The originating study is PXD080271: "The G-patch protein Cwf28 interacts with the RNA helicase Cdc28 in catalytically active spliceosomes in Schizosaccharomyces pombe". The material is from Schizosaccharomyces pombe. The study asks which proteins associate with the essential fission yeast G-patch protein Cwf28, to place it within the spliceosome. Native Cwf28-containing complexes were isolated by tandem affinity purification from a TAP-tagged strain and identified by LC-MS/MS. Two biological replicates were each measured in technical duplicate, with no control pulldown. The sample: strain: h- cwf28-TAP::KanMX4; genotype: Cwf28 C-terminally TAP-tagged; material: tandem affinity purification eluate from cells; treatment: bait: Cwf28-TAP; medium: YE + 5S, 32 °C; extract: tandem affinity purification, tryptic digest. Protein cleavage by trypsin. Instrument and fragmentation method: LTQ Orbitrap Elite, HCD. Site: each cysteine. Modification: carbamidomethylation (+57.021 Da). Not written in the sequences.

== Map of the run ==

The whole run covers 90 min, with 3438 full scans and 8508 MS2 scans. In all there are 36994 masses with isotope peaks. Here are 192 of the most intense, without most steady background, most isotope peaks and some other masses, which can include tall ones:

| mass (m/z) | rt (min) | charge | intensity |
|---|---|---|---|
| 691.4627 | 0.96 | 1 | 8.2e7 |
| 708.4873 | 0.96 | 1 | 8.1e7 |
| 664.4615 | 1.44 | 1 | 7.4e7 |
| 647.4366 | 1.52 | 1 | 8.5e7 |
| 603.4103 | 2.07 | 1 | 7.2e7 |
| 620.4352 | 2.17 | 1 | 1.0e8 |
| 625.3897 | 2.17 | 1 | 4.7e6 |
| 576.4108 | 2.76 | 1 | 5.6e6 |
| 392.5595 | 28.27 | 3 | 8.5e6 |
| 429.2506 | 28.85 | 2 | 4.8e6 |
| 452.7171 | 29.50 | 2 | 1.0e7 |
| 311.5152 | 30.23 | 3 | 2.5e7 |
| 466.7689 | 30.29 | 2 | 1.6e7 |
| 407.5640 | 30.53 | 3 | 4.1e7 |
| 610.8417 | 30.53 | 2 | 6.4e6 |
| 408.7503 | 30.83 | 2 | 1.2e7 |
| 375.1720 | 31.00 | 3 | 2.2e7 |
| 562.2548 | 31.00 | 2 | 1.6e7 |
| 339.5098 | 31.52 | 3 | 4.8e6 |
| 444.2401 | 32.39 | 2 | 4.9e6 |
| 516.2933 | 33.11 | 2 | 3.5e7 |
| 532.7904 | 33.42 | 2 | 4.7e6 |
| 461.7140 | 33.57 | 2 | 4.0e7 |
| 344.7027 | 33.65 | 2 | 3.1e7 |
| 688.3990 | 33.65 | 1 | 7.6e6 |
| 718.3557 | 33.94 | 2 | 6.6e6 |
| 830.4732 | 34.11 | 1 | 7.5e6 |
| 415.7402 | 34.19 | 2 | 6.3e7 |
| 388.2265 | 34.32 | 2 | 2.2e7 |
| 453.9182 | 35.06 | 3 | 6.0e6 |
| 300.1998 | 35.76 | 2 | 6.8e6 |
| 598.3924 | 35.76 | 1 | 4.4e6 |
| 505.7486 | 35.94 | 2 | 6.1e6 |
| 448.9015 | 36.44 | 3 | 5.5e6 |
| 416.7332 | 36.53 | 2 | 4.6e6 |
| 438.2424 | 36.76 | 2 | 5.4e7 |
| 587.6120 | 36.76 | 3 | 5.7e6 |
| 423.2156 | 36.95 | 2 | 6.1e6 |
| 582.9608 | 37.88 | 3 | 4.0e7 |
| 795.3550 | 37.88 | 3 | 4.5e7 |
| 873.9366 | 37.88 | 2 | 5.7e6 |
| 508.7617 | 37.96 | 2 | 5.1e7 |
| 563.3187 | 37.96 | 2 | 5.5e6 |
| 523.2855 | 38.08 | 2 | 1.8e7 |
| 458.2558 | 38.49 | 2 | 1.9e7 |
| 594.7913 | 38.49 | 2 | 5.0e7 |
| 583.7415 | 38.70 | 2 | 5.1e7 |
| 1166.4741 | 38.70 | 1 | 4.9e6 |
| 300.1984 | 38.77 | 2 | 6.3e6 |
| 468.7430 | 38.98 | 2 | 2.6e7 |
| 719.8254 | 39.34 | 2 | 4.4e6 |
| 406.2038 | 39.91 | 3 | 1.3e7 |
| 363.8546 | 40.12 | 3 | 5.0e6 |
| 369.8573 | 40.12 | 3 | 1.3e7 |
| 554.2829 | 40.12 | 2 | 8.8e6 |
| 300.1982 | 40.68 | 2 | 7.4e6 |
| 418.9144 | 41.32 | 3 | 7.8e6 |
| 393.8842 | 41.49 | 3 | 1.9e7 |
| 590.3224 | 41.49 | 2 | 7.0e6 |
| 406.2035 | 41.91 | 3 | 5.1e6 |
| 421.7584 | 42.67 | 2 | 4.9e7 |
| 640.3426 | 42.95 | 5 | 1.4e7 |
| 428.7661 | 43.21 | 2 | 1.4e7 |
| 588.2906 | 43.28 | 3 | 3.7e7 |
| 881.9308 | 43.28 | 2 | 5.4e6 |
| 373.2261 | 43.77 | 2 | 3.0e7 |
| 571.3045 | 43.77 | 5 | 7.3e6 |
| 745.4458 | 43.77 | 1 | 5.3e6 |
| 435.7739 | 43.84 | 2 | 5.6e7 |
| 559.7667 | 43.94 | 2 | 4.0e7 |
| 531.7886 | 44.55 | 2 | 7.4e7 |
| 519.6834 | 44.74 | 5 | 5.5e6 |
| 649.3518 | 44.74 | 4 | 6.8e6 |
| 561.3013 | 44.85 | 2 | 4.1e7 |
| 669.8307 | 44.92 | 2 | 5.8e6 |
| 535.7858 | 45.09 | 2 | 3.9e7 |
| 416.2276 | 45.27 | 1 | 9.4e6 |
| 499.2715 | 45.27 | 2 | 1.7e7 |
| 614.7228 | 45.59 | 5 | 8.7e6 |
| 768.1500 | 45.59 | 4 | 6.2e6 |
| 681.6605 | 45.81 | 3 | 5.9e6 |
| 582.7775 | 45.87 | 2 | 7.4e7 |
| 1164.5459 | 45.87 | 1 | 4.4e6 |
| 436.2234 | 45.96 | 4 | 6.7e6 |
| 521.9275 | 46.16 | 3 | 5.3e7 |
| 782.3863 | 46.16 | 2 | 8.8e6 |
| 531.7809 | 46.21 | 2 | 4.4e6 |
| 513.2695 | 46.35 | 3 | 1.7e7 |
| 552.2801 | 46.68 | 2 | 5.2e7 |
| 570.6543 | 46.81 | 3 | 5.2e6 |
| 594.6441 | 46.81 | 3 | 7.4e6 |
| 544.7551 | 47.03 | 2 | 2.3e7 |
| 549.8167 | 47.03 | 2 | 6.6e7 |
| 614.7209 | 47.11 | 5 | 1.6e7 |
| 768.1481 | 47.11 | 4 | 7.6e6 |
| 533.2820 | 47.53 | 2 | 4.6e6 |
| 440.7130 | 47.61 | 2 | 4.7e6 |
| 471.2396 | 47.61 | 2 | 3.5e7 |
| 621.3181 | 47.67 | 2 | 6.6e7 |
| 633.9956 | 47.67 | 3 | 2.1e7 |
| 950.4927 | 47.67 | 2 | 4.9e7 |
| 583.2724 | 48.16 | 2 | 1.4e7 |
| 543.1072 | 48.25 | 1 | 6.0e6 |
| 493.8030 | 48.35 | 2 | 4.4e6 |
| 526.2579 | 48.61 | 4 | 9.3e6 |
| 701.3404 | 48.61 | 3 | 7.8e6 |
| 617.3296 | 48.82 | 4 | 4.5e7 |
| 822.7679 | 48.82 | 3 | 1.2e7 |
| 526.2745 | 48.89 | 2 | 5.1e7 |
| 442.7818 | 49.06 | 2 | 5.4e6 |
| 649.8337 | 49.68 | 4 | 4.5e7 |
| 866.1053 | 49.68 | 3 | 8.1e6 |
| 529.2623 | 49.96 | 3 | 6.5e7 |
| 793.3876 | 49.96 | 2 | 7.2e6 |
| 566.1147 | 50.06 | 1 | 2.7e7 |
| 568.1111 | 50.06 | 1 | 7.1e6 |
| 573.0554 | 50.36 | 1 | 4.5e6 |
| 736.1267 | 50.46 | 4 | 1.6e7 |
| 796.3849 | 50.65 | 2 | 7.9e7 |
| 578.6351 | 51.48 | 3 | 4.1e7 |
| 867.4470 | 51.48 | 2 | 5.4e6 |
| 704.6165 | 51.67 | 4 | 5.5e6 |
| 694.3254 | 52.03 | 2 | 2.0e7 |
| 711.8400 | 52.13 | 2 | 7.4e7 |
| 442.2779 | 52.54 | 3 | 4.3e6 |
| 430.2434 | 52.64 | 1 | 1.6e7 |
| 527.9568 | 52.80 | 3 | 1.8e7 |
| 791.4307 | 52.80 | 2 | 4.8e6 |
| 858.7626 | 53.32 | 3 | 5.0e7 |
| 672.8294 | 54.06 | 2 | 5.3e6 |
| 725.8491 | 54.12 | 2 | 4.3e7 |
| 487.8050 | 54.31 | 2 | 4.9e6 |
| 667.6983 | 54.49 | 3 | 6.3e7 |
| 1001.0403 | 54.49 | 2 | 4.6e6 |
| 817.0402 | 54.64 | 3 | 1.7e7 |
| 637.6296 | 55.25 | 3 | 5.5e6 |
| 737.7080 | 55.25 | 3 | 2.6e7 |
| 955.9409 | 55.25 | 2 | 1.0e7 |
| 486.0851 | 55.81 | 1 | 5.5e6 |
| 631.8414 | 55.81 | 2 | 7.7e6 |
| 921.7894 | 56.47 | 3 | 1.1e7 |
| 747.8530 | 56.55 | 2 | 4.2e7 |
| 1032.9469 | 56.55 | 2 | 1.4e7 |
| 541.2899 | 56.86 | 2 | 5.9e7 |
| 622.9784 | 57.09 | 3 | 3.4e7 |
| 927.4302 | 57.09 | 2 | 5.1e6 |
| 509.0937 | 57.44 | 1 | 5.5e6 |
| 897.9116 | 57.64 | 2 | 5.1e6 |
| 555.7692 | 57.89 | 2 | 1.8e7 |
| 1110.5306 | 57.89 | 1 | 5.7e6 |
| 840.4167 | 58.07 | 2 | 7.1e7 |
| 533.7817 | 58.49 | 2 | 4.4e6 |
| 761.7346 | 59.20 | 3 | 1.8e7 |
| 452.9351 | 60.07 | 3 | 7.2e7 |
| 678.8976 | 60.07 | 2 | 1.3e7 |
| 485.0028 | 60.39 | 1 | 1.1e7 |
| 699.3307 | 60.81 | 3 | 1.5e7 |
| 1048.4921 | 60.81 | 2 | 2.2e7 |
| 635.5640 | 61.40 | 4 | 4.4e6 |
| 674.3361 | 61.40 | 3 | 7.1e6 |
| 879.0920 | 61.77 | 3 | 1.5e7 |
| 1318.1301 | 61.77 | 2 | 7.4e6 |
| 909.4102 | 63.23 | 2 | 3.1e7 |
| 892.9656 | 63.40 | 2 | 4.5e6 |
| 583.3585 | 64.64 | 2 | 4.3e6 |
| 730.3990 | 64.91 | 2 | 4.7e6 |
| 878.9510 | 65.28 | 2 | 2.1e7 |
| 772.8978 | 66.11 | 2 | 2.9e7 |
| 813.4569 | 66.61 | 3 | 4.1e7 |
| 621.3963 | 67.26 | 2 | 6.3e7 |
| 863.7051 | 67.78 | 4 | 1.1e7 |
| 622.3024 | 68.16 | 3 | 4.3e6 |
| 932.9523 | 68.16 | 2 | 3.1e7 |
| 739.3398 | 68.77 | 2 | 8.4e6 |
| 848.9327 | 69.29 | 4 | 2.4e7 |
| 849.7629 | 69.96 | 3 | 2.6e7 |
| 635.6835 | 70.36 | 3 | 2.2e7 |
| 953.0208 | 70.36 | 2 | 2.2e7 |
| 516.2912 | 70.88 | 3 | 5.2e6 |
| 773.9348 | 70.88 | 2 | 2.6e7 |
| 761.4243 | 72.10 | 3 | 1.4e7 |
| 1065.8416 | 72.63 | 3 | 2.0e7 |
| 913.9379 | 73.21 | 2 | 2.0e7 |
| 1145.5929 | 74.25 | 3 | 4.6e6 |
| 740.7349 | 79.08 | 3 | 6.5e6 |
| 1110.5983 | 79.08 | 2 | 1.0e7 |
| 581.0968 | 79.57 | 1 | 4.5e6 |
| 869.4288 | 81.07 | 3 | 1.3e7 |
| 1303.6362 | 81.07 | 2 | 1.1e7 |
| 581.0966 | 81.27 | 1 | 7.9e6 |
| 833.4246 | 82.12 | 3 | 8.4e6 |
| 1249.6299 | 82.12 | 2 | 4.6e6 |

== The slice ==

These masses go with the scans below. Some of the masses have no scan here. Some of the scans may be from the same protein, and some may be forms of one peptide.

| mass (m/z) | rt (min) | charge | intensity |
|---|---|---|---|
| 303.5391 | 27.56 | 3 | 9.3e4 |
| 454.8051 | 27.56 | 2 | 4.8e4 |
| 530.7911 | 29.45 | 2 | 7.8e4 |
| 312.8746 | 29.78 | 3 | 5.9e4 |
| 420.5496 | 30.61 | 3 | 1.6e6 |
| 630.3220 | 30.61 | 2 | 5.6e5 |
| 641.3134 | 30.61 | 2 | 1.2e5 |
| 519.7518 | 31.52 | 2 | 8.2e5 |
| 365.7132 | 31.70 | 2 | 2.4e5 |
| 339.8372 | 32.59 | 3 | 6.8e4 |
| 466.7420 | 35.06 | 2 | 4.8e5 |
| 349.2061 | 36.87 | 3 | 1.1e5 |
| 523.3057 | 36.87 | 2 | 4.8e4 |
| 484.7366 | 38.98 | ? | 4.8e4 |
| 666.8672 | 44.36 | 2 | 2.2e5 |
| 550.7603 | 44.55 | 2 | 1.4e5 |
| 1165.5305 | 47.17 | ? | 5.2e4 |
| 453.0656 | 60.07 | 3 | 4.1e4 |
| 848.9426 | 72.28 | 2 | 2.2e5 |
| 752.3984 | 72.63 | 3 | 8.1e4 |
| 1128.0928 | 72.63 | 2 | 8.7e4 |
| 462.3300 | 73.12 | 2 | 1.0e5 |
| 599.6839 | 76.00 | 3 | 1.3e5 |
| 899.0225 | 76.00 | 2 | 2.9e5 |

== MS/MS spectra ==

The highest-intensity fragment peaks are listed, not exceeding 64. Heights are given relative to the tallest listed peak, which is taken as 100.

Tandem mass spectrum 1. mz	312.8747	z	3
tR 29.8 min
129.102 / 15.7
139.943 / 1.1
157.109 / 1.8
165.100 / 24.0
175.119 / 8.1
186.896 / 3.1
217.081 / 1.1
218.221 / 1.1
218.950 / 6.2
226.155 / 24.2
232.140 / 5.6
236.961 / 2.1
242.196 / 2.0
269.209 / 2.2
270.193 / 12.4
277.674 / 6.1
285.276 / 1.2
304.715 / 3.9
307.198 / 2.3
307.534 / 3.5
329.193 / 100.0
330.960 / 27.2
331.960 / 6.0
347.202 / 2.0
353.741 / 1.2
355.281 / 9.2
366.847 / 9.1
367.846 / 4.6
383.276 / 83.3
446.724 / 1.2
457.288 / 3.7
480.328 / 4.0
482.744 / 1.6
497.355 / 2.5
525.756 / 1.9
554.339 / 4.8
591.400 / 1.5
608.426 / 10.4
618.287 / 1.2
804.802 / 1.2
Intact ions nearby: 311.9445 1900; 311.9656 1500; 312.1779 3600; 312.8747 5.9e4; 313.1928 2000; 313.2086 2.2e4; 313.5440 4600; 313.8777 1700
Rank 1: RILPKPGR
Match confidence: high
From: Small ribosomal subunit protein eS7 (rps7, Q10101)
Matched peaks: {"y3": 329.193, "b3": 383.276, "internal PK": 226.155, "y3 2+": 165.100, "b2": 270.193, "b5": 608.426, "a3": 355.281, "y1": 175.119, "y5 2+": 277.674, "y2": 232.140, "y5": 554.339, "b4": 480.328, "b5 2+": 304.715, "y4": 457.288, "parent-NH3 3+": 307.198, "a2": 242.196, "y1-H2O": 157.109, "b5-NH3": 591.400}

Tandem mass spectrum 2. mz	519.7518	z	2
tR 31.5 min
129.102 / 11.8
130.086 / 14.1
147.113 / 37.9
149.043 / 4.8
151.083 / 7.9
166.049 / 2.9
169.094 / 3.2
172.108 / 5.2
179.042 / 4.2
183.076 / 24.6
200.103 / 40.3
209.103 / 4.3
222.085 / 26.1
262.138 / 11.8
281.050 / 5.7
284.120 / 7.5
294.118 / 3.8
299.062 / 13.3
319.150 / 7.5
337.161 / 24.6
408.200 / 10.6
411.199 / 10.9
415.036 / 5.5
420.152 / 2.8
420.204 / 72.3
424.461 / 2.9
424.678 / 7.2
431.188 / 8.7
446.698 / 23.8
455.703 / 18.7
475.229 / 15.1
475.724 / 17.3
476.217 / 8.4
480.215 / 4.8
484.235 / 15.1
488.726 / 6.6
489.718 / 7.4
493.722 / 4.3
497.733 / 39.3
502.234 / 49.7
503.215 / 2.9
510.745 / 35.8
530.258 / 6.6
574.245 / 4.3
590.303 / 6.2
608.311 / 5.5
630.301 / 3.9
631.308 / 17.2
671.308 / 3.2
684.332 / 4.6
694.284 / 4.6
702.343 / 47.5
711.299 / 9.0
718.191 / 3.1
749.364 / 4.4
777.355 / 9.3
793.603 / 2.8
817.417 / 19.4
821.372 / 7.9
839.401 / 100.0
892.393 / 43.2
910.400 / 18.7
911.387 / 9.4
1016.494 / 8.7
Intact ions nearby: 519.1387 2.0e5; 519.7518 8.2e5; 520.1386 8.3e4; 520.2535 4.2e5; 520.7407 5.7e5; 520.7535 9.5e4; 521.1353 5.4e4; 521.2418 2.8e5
Rank 1: AQHATVFDK plus a sodium ion in place of a proton (+21.982 Da), site not determined
Match confidence: fairly high
From: Small ribosomal subunit protein eS25A (rps2502, P79009) (or a close relative)
Matched peaks: {"y7": 839.401, "y7 2+": 420.204, "y6": 702.343, "b8": 892.393, "b2": 200.103, "y1": 147.113, "parent-H2O 2+": 510.745, "b2-NH3": 183.076, "b3": 337.161, "b8 2+": 446.698, "y8-NH3 2+": 475.724, "y5": 631.308, "y8 2+": 484.235, "y8-H2O 2+": 475.229, "y1-NH3": 130.086, "y1-H2O": 129.102, "y7-H2O 2+": 411.199, "b4": 408.200, "y3": 431.188, "b3-H2O": 319.150, "y2": 284.120, "y4": 530.258, "b6-H2O": 590.303, "b6": 608.311, "a2": 172.108, "y6-H2O": 684.332, "internal HA": 209.103}

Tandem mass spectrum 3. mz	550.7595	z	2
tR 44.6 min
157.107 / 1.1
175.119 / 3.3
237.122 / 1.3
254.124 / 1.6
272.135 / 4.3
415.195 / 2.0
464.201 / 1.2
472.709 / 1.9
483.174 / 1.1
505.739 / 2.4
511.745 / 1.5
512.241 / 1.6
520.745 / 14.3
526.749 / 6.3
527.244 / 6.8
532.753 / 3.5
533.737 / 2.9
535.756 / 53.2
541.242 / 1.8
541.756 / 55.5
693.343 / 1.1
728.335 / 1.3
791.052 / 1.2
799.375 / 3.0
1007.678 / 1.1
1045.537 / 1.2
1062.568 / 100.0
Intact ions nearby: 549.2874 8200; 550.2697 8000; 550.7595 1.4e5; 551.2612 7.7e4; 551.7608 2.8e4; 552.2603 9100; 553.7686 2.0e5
Rank 1: unidentified

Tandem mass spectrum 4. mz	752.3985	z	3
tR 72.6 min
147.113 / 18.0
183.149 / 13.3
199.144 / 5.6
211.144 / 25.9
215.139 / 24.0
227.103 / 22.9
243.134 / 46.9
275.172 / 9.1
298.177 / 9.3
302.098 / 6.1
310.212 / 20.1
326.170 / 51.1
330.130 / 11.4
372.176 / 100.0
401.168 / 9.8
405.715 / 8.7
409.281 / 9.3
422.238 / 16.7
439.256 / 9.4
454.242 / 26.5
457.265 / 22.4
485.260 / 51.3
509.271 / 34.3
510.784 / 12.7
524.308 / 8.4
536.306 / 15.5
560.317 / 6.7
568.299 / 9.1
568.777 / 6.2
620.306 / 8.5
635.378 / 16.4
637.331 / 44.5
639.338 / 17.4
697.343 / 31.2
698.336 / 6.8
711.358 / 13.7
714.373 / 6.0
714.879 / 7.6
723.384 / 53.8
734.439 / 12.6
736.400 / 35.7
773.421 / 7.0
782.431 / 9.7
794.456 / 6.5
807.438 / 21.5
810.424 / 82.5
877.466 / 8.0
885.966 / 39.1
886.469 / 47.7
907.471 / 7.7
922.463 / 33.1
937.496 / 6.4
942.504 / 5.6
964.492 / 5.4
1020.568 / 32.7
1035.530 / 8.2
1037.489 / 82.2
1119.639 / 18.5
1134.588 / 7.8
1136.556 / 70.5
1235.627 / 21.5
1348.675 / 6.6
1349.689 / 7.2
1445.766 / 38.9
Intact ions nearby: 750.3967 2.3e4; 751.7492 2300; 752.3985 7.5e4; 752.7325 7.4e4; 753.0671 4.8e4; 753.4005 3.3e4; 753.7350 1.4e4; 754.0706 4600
Rank 1: IEEIPEVPLVVDDAVQSFQK
Match confidence: high
From: Large ribosomal subunit protein uL4B (rpl401, Q9P784) (or a close relative)
Matched peaks: {"b3": 372.176, "b7": 810.424, "y9": 1037.489, "y10": 1136.556, "y13 2+": 723.384, "b4": 485.260, "internal PEV": 326.170, "y16 2+ isotope": 886.469, "b2": 243.134, "y5": 637.331, "y16 2+": 885.966, "y13": 1445.766, "y6": 736.400, "y4": 509.271, "y8": 922.463, "b9": 1020.568, "internal IP": 211.144, "a2": 215.139, "internal PE": 227.103, "a4": 457.265, "y11": 1235.627, "y7": 807.438, "internal VPL": 310.212, "b10": 1119.639, "y1": 147.113, "internal PLVVDD": 639.338, "y3": 422.238, "internal PEVPLV": 635.378, "internal PEVPL": 536.306, "b6": 711.358, "internal IP-CO": 183.149, "internal VDD": 330.130, "internal VDDA": 401.168, "a7": 782.431, "internal IPEV": 439.256, "internal VPLV": 409.281, "y2": 275.172, "y5-NH3": 620.306, "internal PLVVD": 524.308, "b8": 907.471, "y13-NH3 2+": 714.879, "y10 2+": 568.777, "internal DDA": 302.098, "y13-H2O 2+": 714.373, "y17 2+": 942.504, "internal VV": 199.144}

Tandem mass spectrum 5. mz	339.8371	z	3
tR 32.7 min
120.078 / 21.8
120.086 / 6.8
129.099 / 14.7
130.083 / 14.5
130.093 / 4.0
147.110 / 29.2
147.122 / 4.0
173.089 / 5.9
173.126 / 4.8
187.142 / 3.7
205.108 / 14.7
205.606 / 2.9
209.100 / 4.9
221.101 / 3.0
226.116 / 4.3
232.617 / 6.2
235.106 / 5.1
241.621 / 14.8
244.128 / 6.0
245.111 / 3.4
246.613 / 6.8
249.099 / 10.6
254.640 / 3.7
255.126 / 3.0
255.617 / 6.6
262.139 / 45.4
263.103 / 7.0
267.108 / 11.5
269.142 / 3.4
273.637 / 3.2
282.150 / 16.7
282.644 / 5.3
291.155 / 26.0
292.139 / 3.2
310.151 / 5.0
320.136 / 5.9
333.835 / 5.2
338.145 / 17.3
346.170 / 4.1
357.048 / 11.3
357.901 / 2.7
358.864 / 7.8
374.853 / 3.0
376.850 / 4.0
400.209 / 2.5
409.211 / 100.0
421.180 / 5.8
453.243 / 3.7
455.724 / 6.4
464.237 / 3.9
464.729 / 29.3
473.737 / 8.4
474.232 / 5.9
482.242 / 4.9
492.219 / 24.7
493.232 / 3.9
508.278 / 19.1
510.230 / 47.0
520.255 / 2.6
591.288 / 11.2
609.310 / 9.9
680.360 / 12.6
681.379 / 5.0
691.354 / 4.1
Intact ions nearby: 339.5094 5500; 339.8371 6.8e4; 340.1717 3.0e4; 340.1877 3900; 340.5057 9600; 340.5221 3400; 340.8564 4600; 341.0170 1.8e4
Rank 1: AQ(+0.98)HATVFDK
Match confidence: fairly high
From: Small ribosomal subunit protein eS25A (rps2502, P79009) (or a close relative)
Matched peaks: {"y3": 409.211, "b5": 510.230, "y2": 262.139, "y8-H2O 2+": 464.729, "b5-H2O": 492.219, "y4": 508.278, "b3": 338.145, "y3 2+": 205.108, "y6": 680.360, "internal Q(+0.98)H": 267.108, "b6-H2O": 591.288, "b6": 609.310, "y8 2+": 473.737, "internal FD": 263.103, "b5-H2O 2+": 246.613, "b5 2+": 255.617, "y2-H2O": 244.128, "b3-H2O": 320.136, "a2": 173.089, "parent-H2O 3+": 333.835, "internal FD-CO": 235.106, "a3": 310.151, "y4 2+": 254.640, "y2-NH3": 245.111, "y7-H2O 2+": 400.209}

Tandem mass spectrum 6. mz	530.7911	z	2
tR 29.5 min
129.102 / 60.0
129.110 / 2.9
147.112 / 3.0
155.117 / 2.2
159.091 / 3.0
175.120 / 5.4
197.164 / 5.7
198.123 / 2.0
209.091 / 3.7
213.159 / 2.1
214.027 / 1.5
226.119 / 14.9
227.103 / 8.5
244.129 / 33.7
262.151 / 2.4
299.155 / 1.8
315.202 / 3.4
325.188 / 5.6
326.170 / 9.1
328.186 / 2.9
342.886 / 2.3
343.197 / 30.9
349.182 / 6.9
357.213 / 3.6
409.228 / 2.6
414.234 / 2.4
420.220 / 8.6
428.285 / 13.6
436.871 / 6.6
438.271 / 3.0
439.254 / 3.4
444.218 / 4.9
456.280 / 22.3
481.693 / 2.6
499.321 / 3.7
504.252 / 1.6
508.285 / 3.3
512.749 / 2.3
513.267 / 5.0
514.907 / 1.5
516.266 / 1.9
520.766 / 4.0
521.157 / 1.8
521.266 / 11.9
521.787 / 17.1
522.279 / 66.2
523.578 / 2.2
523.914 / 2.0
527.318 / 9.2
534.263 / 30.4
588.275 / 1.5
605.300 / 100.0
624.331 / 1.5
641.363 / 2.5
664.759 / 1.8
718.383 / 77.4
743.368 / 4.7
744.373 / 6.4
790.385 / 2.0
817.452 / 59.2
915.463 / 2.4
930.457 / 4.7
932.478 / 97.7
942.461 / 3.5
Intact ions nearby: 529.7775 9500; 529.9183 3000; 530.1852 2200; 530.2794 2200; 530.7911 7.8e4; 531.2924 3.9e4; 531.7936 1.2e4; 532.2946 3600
Rank 1: KDVIANASSR
Match confidence: high
From: Large ribosomal subunit protein eL28 (rpl44, O14069)
Matched peaks: {"y6": 605.300, "y9": 932.478, "y7": 718.383, "parent-NH3 2+": 522.279, "y8": 817.452, "b2": 244.129, "b3": 343.197, "y5": 534.263, "b4": 456.280, "parent-H2O 2+": 521.787, "b2-H2O": 226.119, "a4": 428.285, "b5": 527.318, "b3-NH3": 326.170, "y4": 420.220, "b2-NH3": 227.103, "y3": 349.182, "b3-H2O": 325.188, "y1": 175.120, "a5": 499.321, "a3": 315.202, "b4-NH3": 439.254, "b4-H2O": 438.271, "internal DVI": 328.186, "y8 2+": 409.228, "b6": 641.363, "y2": 262.151, "internal VI": 213.159, "y6-NH3": 588.275, "b6-NH3": 624.331}

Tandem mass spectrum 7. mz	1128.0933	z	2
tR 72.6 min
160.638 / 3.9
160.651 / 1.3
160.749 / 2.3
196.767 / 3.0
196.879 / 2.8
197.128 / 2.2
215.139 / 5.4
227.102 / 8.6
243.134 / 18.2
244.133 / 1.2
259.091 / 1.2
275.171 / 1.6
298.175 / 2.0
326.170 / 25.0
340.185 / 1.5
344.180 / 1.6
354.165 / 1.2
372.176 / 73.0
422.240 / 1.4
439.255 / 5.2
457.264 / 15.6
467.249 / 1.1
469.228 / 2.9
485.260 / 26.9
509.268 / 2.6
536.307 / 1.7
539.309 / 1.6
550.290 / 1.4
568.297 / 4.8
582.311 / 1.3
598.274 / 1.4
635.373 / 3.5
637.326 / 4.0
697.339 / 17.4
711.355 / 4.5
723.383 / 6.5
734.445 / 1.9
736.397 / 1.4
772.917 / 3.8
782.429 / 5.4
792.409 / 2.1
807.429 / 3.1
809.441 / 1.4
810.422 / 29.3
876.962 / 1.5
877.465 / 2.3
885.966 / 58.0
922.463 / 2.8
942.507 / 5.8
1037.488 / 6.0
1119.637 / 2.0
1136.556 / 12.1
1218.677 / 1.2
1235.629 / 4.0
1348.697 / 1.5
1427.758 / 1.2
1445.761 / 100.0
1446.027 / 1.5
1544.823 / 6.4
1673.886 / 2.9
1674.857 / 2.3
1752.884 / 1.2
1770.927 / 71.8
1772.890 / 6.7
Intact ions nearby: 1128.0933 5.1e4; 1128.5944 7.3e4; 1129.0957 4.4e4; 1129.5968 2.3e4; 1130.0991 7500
Same neutral mass as scan 4, at another charge and at about the same time. Recurring here: that scan's y8, y9, y10, y11, y13, y13 2+, y16 2+ and y17 2+.
Rank 1: IEEIPEVPLVVDDAVQSFQK
Match confidence: high
From: Large ribosomal subunit protein uL4B (rpl401, Q9P784) (or a close relative)
Matched peaks: {"y13": 1445.761, "b3": 372.176, "y16": 1770.927, "y16 2+": 885.966, "b7": 810.422, "b4": 485.260, "internal PEV": 326.170, "b2": 243.134, "a4": 457.264, "y10": 1136.556, "internal PE": 227.102, "y13 2+": 723.383, "y14": 1544.823, "y9": 1037.488, "y17 2+": 942.507, "a2": 215.139, "a7": 782.429, "internal IPEV": 439.255, "b6": 711.355, "y5": 637.326, "y11": 1235.629, "y14 2+": 772.917, "internal PEVPLV": 635.373, "y7": 807.429, "y15": 1673.886, "internal EEIP": 469.228, "y8": 922.463, "y4": 509.268, "y16-H2O 2+ isotope": 877.465, "internal VP": 197.128, "b7-H2O": 792.409, "b10": 1119.637, "internal PEVPL": 536.307, "a3": 344.180, "y2": 275.171, "y12": 1348.697, "internal EIP": 340.185, "y16-H2O 2+": 876.962, "y3": 422.240, "y6": 736.397, "b5": 582.311, "internal EE": 259.091, "b3-H2O": 354.165, "y13-H2O": 1427.758, "b4-H2O": 467.249}

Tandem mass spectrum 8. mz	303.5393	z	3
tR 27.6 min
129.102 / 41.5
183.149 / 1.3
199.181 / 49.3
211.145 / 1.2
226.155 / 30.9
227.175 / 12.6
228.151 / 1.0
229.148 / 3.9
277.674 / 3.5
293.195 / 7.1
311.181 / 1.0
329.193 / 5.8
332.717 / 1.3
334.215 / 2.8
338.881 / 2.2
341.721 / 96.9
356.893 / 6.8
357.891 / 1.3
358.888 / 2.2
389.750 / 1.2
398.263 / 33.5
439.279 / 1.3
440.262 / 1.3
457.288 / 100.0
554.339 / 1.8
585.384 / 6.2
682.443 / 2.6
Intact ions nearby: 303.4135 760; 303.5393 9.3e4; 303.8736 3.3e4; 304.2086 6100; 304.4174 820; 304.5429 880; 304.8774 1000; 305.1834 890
Rank 1: ILPKPGRK
Match confidence: high
From: Small ribosomal subunit protein eS7 (rps7, Q10101)
Matched peaks: {"y4": 457.288, "y6 2+": 341.721, "a2": 199.181, "y1-H2O": 129.102, "y7 2+": 398.263, "internal PK": 226.155, "b2": 227.175, "y5 2+": 293.195, "y5": 585.384, "y4 2+": 229.148, "internal LP-CO": 183.149, "y4-NH3": 440.262, "y4-H2O": 439.279, "internal LP": 211.145, "y7-NH3 2+": 389.750, "y6 3+": 228.151, "internal PGR": 311.181}

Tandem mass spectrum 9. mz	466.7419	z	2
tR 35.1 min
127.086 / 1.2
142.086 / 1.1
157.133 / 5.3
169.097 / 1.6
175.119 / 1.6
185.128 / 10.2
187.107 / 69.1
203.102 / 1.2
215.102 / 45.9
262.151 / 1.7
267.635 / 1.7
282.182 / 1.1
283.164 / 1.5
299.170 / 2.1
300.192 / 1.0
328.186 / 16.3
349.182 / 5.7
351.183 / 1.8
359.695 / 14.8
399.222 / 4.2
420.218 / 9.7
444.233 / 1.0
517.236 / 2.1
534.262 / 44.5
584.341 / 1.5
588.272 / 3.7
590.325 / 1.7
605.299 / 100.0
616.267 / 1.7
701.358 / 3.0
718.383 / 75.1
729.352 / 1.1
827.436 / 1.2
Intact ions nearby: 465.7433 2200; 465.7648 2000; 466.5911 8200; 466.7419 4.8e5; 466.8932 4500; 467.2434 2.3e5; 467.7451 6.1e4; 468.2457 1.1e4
Against scan 6, this peptide measures about 128.10 Da lighter. Shared peaks include scan 6's y1, y2, y3, y4, y5, y6 and y7. Shifted by that mass: scan 6's b3 to 215.102 (b2 here), b4 to 328.186 (b3 here), b5 to 399.222 (b4 here).
Rank 1: DVIANASSR
Match confidence: high
From: Large ribosomal subunit protein eL28 (rpl44, O14069)
Matched peaks: {"y6": 605.299, "y7": 718.383, "a2": 187.107, "b2": 215.102, "y5": 534.262, "b3": 328.186, "y7 2+": 359.695, "internal IA": 185.128, "y4": 420.218, "y3": 349.182, "internal IA-CO": 157.133, "b4": 399.222, "y6-NH3": 588.272, "y7-NH3": 701.358, "y5-NH3": 517.236, "internal IAN": 299.170, "y7-NH3 2+": 351.183, "y2": 262.151, "y5 2+": 267.635, "y1": 175.119, "a3": 300.192}

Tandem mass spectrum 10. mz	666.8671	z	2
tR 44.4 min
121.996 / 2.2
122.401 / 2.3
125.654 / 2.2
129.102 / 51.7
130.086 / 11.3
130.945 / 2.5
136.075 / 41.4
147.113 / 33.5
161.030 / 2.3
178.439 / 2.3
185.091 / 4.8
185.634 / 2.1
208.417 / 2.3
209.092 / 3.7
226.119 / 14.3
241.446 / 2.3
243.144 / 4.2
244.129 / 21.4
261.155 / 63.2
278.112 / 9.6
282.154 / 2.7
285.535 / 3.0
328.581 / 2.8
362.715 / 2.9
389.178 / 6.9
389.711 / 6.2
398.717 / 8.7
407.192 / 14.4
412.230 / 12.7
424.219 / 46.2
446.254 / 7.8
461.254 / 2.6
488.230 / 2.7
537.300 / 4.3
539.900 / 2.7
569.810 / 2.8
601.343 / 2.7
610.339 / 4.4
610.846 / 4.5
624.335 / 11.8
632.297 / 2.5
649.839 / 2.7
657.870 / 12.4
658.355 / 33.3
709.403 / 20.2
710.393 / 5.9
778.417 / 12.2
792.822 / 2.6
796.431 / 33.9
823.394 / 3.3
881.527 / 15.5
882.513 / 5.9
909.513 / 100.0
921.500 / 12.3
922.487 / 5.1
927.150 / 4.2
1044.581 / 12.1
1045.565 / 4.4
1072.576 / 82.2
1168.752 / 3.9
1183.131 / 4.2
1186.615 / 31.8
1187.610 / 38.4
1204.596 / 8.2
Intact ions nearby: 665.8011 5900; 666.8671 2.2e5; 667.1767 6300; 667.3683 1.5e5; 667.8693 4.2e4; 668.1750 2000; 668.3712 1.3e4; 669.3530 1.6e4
Rank 1: (+42.01)-AAARPTVSIYNK
Match confidence: high
From: Large ribosomal subunit protein uL4B (rpl401, Q9P784)
Matched peaks: {"b9": 909.513, "b10": 1072.576, "y2": 261.155, "y1-H2O": 129.102, "y3": 424.219, "immonium Y": 136.075, "b11 isotope": 1187.610, "b8": 796.431, "y1": 147.113, "parent-NH3 2+": 658.355, "b11": 1186.615, "y2-NH3": 244.129, "b7": 709.403, "y3-NH3": 407.192, "b4": 412.230, "parent-H2O 2+": 657.870, "y8": 921.500, "b8-H2O": 778.417, "a10": 1044.581, "y5": 624.335, "y1-NH3": 130.086, "internal YN": 278.112, "b8 2+": 398.717, "b9-H2O 2+": 446.254, "b8-H2O 2+": 389.711, "b2": 185.091, "b6": 610.339, "y4": 537.300, "y2-H2O": 243.144, "y11-H2O 2+": 601.343, "y8 2+": 461.254}

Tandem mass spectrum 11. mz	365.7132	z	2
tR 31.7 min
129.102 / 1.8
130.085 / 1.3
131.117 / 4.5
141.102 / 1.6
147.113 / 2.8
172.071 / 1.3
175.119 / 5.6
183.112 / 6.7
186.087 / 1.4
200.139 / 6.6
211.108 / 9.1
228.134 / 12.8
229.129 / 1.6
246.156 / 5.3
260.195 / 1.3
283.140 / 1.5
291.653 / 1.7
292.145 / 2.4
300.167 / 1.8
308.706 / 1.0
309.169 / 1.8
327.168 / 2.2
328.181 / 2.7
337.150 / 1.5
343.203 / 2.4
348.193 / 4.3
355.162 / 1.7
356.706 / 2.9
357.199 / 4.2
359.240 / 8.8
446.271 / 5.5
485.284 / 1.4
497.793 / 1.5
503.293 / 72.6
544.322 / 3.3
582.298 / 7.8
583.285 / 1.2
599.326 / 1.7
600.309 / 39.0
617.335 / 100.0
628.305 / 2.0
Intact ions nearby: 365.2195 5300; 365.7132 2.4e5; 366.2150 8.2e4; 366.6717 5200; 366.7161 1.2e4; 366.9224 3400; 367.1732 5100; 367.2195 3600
Rank 1: INGSLAR
Match confidence: high
From: Small ribosomal subunit protein eS25A (rps2502, P79009) (or a close relative)
Matched peaks: {"y6": 617.335, "y5": 503.293, "y6-NH3": 600.309, "b2": 228.134, "b2-NH3": 211.108, "y3": 359.240, "a2": 200.139, "y1": 175.119, "y4": 446.271, "y2": 246.156, "parent-NH3 2+": 357.199, "parent-H2O 2+": 356.706, "y6 2+": 309.169, "y6-H2O 2+": 300.167, "y6-H2O": 599.326, "b4-NH3": 355.162, "y2-NH3": 229.129, "y5-H2O": 485.284, "internal NG": 172.071}

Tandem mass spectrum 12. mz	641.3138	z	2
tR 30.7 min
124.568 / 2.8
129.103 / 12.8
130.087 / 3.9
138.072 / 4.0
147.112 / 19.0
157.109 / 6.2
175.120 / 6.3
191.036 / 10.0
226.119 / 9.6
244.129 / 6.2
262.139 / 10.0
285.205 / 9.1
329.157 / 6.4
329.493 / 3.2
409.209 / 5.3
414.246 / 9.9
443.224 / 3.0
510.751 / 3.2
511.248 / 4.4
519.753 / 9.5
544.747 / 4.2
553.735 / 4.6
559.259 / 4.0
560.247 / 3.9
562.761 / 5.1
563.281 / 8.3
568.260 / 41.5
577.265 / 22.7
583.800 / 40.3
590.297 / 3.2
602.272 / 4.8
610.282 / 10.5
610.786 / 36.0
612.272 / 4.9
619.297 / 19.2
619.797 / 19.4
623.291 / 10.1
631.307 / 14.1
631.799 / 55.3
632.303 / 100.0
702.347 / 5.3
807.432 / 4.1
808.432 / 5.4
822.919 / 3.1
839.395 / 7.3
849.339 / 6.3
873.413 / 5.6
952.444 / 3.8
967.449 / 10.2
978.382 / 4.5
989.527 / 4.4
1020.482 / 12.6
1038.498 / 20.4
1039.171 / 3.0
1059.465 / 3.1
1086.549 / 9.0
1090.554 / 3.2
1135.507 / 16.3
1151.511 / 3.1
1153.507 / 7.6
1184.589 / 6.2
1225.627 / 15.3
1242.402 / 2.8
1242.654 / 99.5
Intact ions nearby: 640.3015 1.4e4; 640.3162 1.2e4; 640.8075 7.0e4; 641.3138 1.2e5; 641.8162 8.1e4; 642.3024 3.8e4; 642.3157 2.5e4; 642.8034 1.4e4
Rank 1: no peptide assigned

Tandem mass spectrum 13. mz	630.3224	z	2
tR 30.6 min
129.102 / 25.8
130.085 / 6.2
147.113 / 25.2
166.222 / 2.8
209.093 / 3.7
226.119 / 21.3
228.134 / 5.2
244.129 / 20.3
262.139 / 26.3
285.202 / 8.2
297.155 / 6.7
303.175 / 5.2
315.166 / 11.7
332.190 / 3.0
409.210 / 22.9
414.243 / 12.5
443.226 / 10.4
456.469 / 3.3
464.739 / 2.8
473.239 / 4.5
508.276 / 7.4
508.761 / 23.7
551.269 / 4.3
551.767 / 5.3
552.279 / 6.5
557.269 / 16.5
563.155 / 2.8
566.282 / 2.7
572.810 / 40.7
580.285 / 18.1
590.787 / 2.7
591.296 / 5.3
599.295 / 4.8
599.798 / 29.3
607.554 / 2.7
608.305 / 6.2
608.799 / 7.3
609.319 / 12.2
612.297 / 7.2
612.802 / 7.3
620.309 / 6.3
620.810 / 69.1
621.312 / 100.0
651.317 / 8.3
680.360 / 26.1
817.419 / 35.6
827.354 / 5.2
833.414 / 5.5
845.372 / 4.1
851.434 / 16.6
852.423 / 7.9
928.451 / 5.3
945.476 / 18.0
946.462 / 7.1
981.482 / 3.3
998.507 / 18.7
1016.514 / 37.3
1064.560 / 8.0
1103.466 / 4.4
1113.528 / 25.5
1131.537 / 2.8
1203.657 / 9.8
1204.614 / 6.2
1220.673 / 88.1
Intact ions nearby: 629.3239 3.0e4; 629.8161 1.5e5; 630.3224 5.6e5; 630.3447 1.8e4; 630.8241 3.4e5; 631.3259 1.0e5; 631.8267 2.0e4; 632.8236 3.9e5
Compared with scan 2, the neutral mass is about 221.14 Da heavier. Recurring here: that scan's y1. Moved by the same mass, divided by the ion's charge: scan 2's b8 to 1113.528 (b10 here), b8 2+ to 557.269 (b10 2+ here).
Rank 1: DKAQHATVFDK
Match confidence: high
From: Small ribosomal subunit protein eS25A (rps2502, P79009) (or a close relative)
Matched peaks: {"parent-H2O 2+": 621.312, "y10 2+": 572.810, "y9": 1016.514, "y7": 817.419, "y2": 262.139, "y6": 680.360, "y1-H2O": 129.102, "b10": 1113.528, "y1": 147.113, "y9 2+": 508.761, "y3": 409.210, "b2-H2O": 226.119, "b2": 244.129, "b9": 998.507, "b5": 580.285, "y8": 945.476, "b8": 851.434, "b10 2+": 557.269, "y5": 609.319, "b3": 315.166, "b4": 443.226, "b6": 651.317, "y4": 508.276, "b3-H2O": 297.155, "y1-NH3": 130.085, "y8-NH3": 928.451, "y8 2+": 473.239, "b9-NH3": 981.482}

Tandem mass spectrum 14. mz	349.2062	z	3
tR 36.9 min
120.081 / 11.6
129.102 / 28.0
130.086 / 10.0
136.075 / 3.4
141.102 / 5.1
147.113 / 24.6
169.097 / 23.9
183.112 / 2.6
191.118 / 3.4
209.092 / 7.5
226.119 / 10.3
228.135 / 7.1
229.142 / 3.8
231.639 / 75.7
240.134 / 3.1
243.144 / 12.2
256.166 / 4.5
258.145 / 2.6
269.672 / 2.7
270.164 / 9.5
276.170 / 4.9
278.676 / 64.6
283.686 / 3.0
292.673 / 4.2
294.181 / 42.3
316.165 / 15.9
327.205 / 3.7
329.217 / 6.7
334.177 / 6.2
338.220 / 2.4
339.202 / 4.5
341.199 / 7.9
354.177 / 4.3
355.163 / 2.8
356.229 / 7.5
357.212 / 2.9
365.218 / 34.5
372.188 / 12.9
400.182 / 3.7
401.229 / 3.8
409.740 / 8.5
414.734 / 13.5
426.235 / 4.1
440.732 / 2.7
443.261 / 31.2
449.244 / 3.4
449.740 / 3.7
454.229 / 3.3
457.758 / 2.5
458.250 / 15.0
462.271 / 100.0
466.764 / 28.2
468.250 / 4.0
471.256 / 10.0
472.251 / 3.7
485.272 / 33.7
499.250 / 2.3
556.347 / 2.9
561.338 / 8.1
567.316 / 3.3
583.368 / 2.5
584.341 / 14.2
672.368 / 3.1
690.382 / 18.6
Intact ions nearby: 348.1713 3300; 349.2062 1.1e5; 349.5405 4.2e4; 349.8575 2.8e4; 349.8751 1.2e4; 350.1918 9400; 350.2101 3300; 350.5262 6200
Rank 1: INKEVPAFK
Match confidence: high
From: Small ribosomal subunit protein eS25A (rps2502, P79009) (or a close relative)
Matched peaks: {"y4": 462.271, "y4 2+": 231.639, "y2": 294.181, "y3": 365.218, "b4": 485.272, "y8 2+": 466.764, "y1-H2O": 129.102, "y1": 147.113, "internal PA": 169.097, "y6": 690.382, "internal PAF": 316.165, "y8-NH3 2+": 458.250, "b5": 584.341, "internal NKE": 372.188, "internal NK": 243.144, "immonium F": 120.081, "y1-NH3": 130.086, "internal NKEV": 471.256, "y7 2+": 409.740, "y5": 561.338, "b6 2+": 341.199, "b3": 356.229, "b2": 228.135, "internal PA-CO": 141.102, "y2-H2O": 276.170, "b3-NH3": 339.202, "internal NKE-H2O": 354.177, "b5 2+": 292.673, "b4-NH3": 468.250, "y7-NH3 2+": 401.229, "b5-NH3": 567.316, "internal KE-H2O": 240.134, "y6-H2O": 672.368, "a5": 556.347, "internal KEV": 357.212, "internal KE": 258.145, "y3 2+": 183.112, "y8-H2O 2+": 457.758, "b3-H2O": 338.220}

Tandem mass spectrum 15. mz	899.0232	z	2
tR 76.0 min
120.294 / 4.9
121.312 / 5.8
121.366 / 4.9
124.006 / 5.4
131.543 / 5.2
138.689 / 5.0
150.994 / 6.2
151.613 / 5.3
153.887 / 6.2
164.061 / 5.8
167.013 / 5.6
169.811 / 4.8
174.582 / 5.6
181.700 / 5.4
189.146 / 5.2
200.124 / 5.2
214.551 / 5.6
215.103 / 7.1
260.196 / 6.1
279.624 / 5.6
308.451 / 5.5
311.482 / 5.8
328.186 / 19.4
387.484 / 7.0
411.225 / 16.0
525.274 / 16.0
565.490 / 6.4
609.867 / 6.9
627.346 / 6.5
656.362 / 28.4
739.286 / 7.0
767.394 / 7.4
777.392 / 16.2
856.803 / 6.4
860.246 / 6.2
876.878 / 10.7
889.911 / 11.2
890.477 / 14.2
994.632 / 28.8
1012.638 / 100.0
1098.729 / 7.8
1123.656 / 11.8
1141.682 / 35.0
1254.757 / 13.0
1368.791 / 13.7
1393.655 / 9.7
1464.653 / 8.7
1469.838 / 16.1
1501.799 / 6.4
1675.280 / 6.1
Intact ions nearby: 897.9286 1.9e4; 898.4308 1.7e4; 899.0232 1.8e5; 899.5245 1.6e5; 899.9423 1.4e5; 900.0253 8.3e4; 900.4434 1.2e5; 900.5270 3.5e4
Rank 1: (+42.01)-ATLTNLEPLATGTVILK
Match confidence: fairly high
From: Peptidylprolyl isomerase cyp7 (cyp7, O42941)
Matched peaks: {"y10": 1012.638, "y11": 1141.682, "y10-H2O": 994.632, "b6": 656.362, "b3": 328.186, "y14": 1469.838, "b5-H2O": 525.274, "b4-H2O": 411.225, "y13": 1368.791, "y12": 1254.757, "y11-H2O": 1123.656, "b7-H2O": 767.394, "b2": 215.103, "y2": 260.196}

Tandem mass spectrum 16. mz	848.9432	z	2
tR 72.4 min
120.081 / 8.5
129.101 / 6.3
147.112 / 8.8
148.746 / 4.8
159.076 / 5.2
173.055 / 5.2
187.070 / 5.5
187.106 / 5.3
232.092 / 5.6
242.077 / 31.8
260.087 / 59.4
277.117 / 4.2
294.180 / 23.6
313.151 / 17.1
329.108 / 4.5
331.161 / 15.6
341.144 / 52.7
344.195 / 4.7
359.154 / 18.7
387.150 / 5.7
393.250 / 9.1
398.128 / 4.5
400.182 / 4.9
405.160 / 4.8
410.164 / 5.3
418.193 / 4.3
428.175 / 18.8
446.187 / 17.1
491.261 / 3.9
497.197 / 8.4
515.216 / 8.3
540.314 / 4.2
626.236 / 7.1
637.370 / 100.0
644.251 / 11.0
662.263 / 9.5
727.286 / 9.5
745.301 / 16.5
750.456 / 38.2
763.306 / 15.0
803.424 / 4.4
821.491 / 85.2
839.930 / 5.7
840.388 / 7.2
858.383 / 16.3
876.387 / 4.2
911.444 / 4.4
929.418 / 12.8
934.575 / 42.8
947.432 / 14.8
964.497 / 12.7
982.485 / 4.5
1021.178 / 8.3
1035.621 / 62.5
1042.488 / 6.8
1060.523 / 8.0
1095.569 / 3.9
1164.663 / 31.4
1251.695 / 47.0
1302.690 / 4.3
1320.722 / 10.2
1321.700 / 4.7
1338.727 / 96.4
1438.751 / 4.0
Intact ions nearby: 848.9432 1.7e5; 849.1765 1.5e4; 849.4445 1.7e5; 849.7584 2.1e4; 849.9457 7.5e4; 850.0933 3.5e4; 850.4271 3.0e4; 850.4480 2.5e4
Rank 1: DGSVSSETLALPFVFK
Match confidence: low
Not ruled out: DGSVSSETIALPFVFK (low)
The sequence fits with Ile and with Leu.
From: Large ribosomal subunit protein uL4B (rpl401, Q9P784) (or a close relative)
Matched peaks for the first candidate: {"y5": 637.370, "y12": 1338.727, "y7": 821.491, "y9": 1035.621, "b3": 260.087, "b4-H2O": 341.144, "y11": 1251.695, "y8": 934.575, "y6": 750.456, "b3-H2O": 242.077, "y10": 1164.663, "y2": 294.180, "b5-H2O": 428.175, "b4": 359.154, "b5": 446.187, "b8-H2O": 745.301, "b9-H2O": 858.383, "a4": 331.161, "b8": 763.306, "b10": 947.432, "b10-H2O": 929.418, "b7-H2O": 644.251, "y12-H2O": 1320.722, "b7": 662.263, "y3": 393.250, "y1": 147.112, "immonium F": 120.081, "b11": 1060.523, "y1-H2O": 129.101, "parent-H2O 2+": 839.930, "a3": 232.092, "internal SV": 187.106, "b2": 173.055, "internal SSET": 405.160, "internal PFV": 344.195, "y12-NH3": 1321.700, "a5": 418.193, "y4": 540.314, "b9": 876.387, "internal PFVF": 491.261}

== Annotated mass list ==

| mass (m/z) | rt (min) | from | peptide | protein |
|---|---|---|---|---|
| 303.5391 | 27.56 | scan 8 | ILPKPGRK | rps7 |
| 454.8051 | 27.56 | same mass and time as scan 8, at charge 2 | ILPKPGRK | rps7 |
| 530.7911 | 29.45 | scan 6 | KDVIANASSR | rpl44 |
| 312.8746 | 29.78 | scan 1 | RILPKPGR | rps7 |
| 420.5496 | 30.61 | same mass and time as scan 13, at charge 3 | DKAQHATVFDK | rps2502 (or a close relative) |
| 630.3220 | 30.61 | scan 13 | DKAQHATVFDK | rps2502 (or a close relative) |
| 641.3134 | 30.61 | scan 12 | unlabelled | - |
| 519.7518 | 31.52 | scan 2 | AQHATVFDK plus a sodium ion in place of a proton (+21.982 Da), site not determined | rps2502 (or a close relative) |
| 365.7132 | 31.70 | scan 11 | INGSLAR | rps2502 (or a close relative) |
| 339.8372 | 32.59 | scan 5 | AQ(+0.98)HATVFDK | rps2502 (or a close relative) |
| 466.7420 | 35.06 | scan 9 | DVIANASSR | rpl44 |
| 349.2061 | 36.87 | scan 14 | INKEVPAFK | rps2502 (or a close relative) |
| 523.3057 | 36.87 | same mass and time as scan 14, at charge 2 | INKEVPAFK | rps2502 (or a close relative) |
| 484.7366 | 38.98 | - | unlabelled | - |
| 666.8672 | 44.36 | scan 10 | (+42.01)-AAARPTVSIYNK | rpl401 |
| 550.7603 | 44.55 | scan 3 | unlabelled | - |
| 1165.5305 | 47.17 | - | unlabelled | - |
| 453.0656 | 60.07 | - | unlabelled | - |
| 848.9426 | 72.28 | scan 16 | DGSVSSETLALPFVFK (I or L uncertain) | rpl401 (or a close relative) |
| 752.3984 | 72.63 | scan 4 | IEEIPEVPLVVDDAVQSFQK | rpl401 (or a close relative) |
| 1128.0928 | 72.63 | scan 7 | IEEIPEVPLVVDDAVQSFQK | rpl401 (or a close relative) |
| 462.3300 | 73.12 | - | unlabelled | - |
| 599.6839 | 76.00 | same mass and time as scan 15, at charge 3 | (+42.01)-ATLTNLEPLATGTVILK | cyp7 |
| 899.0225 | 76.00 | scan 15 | (+42.01)-ATLTNLEPLATGTVILK | cyp7 |

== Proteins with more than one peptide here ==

- Scans 1 and 8: 2 peptides of Small ribosomal subunit protein eS7 (rps7, Q10101). These scans cover residues 99-107 of its 195 residues.
- Scans 2, 5, 11, 13 and 14: 4 peptides of Small ribosomal subunit protein eS25A (rps2502, P79009). These scans cover residues 14-24, 30-38 and 51-57 of its 89 residues. Each could also come from a close relative.
- Scans 4, 7, 10 and 16: 3 peptides of Large ribosomal subunit protein uL4B (rpl401, Q9P784). These scans cover residues 2-29 and 144-163 of its 363 residues. 2 of the peptides could also come from a close relative.
- Scans 6 and 9: 2 peptides of Large ribosomal subunit protein eL28 (rpl44, O14069). These scans cover residues 84-93 of its 134 residues.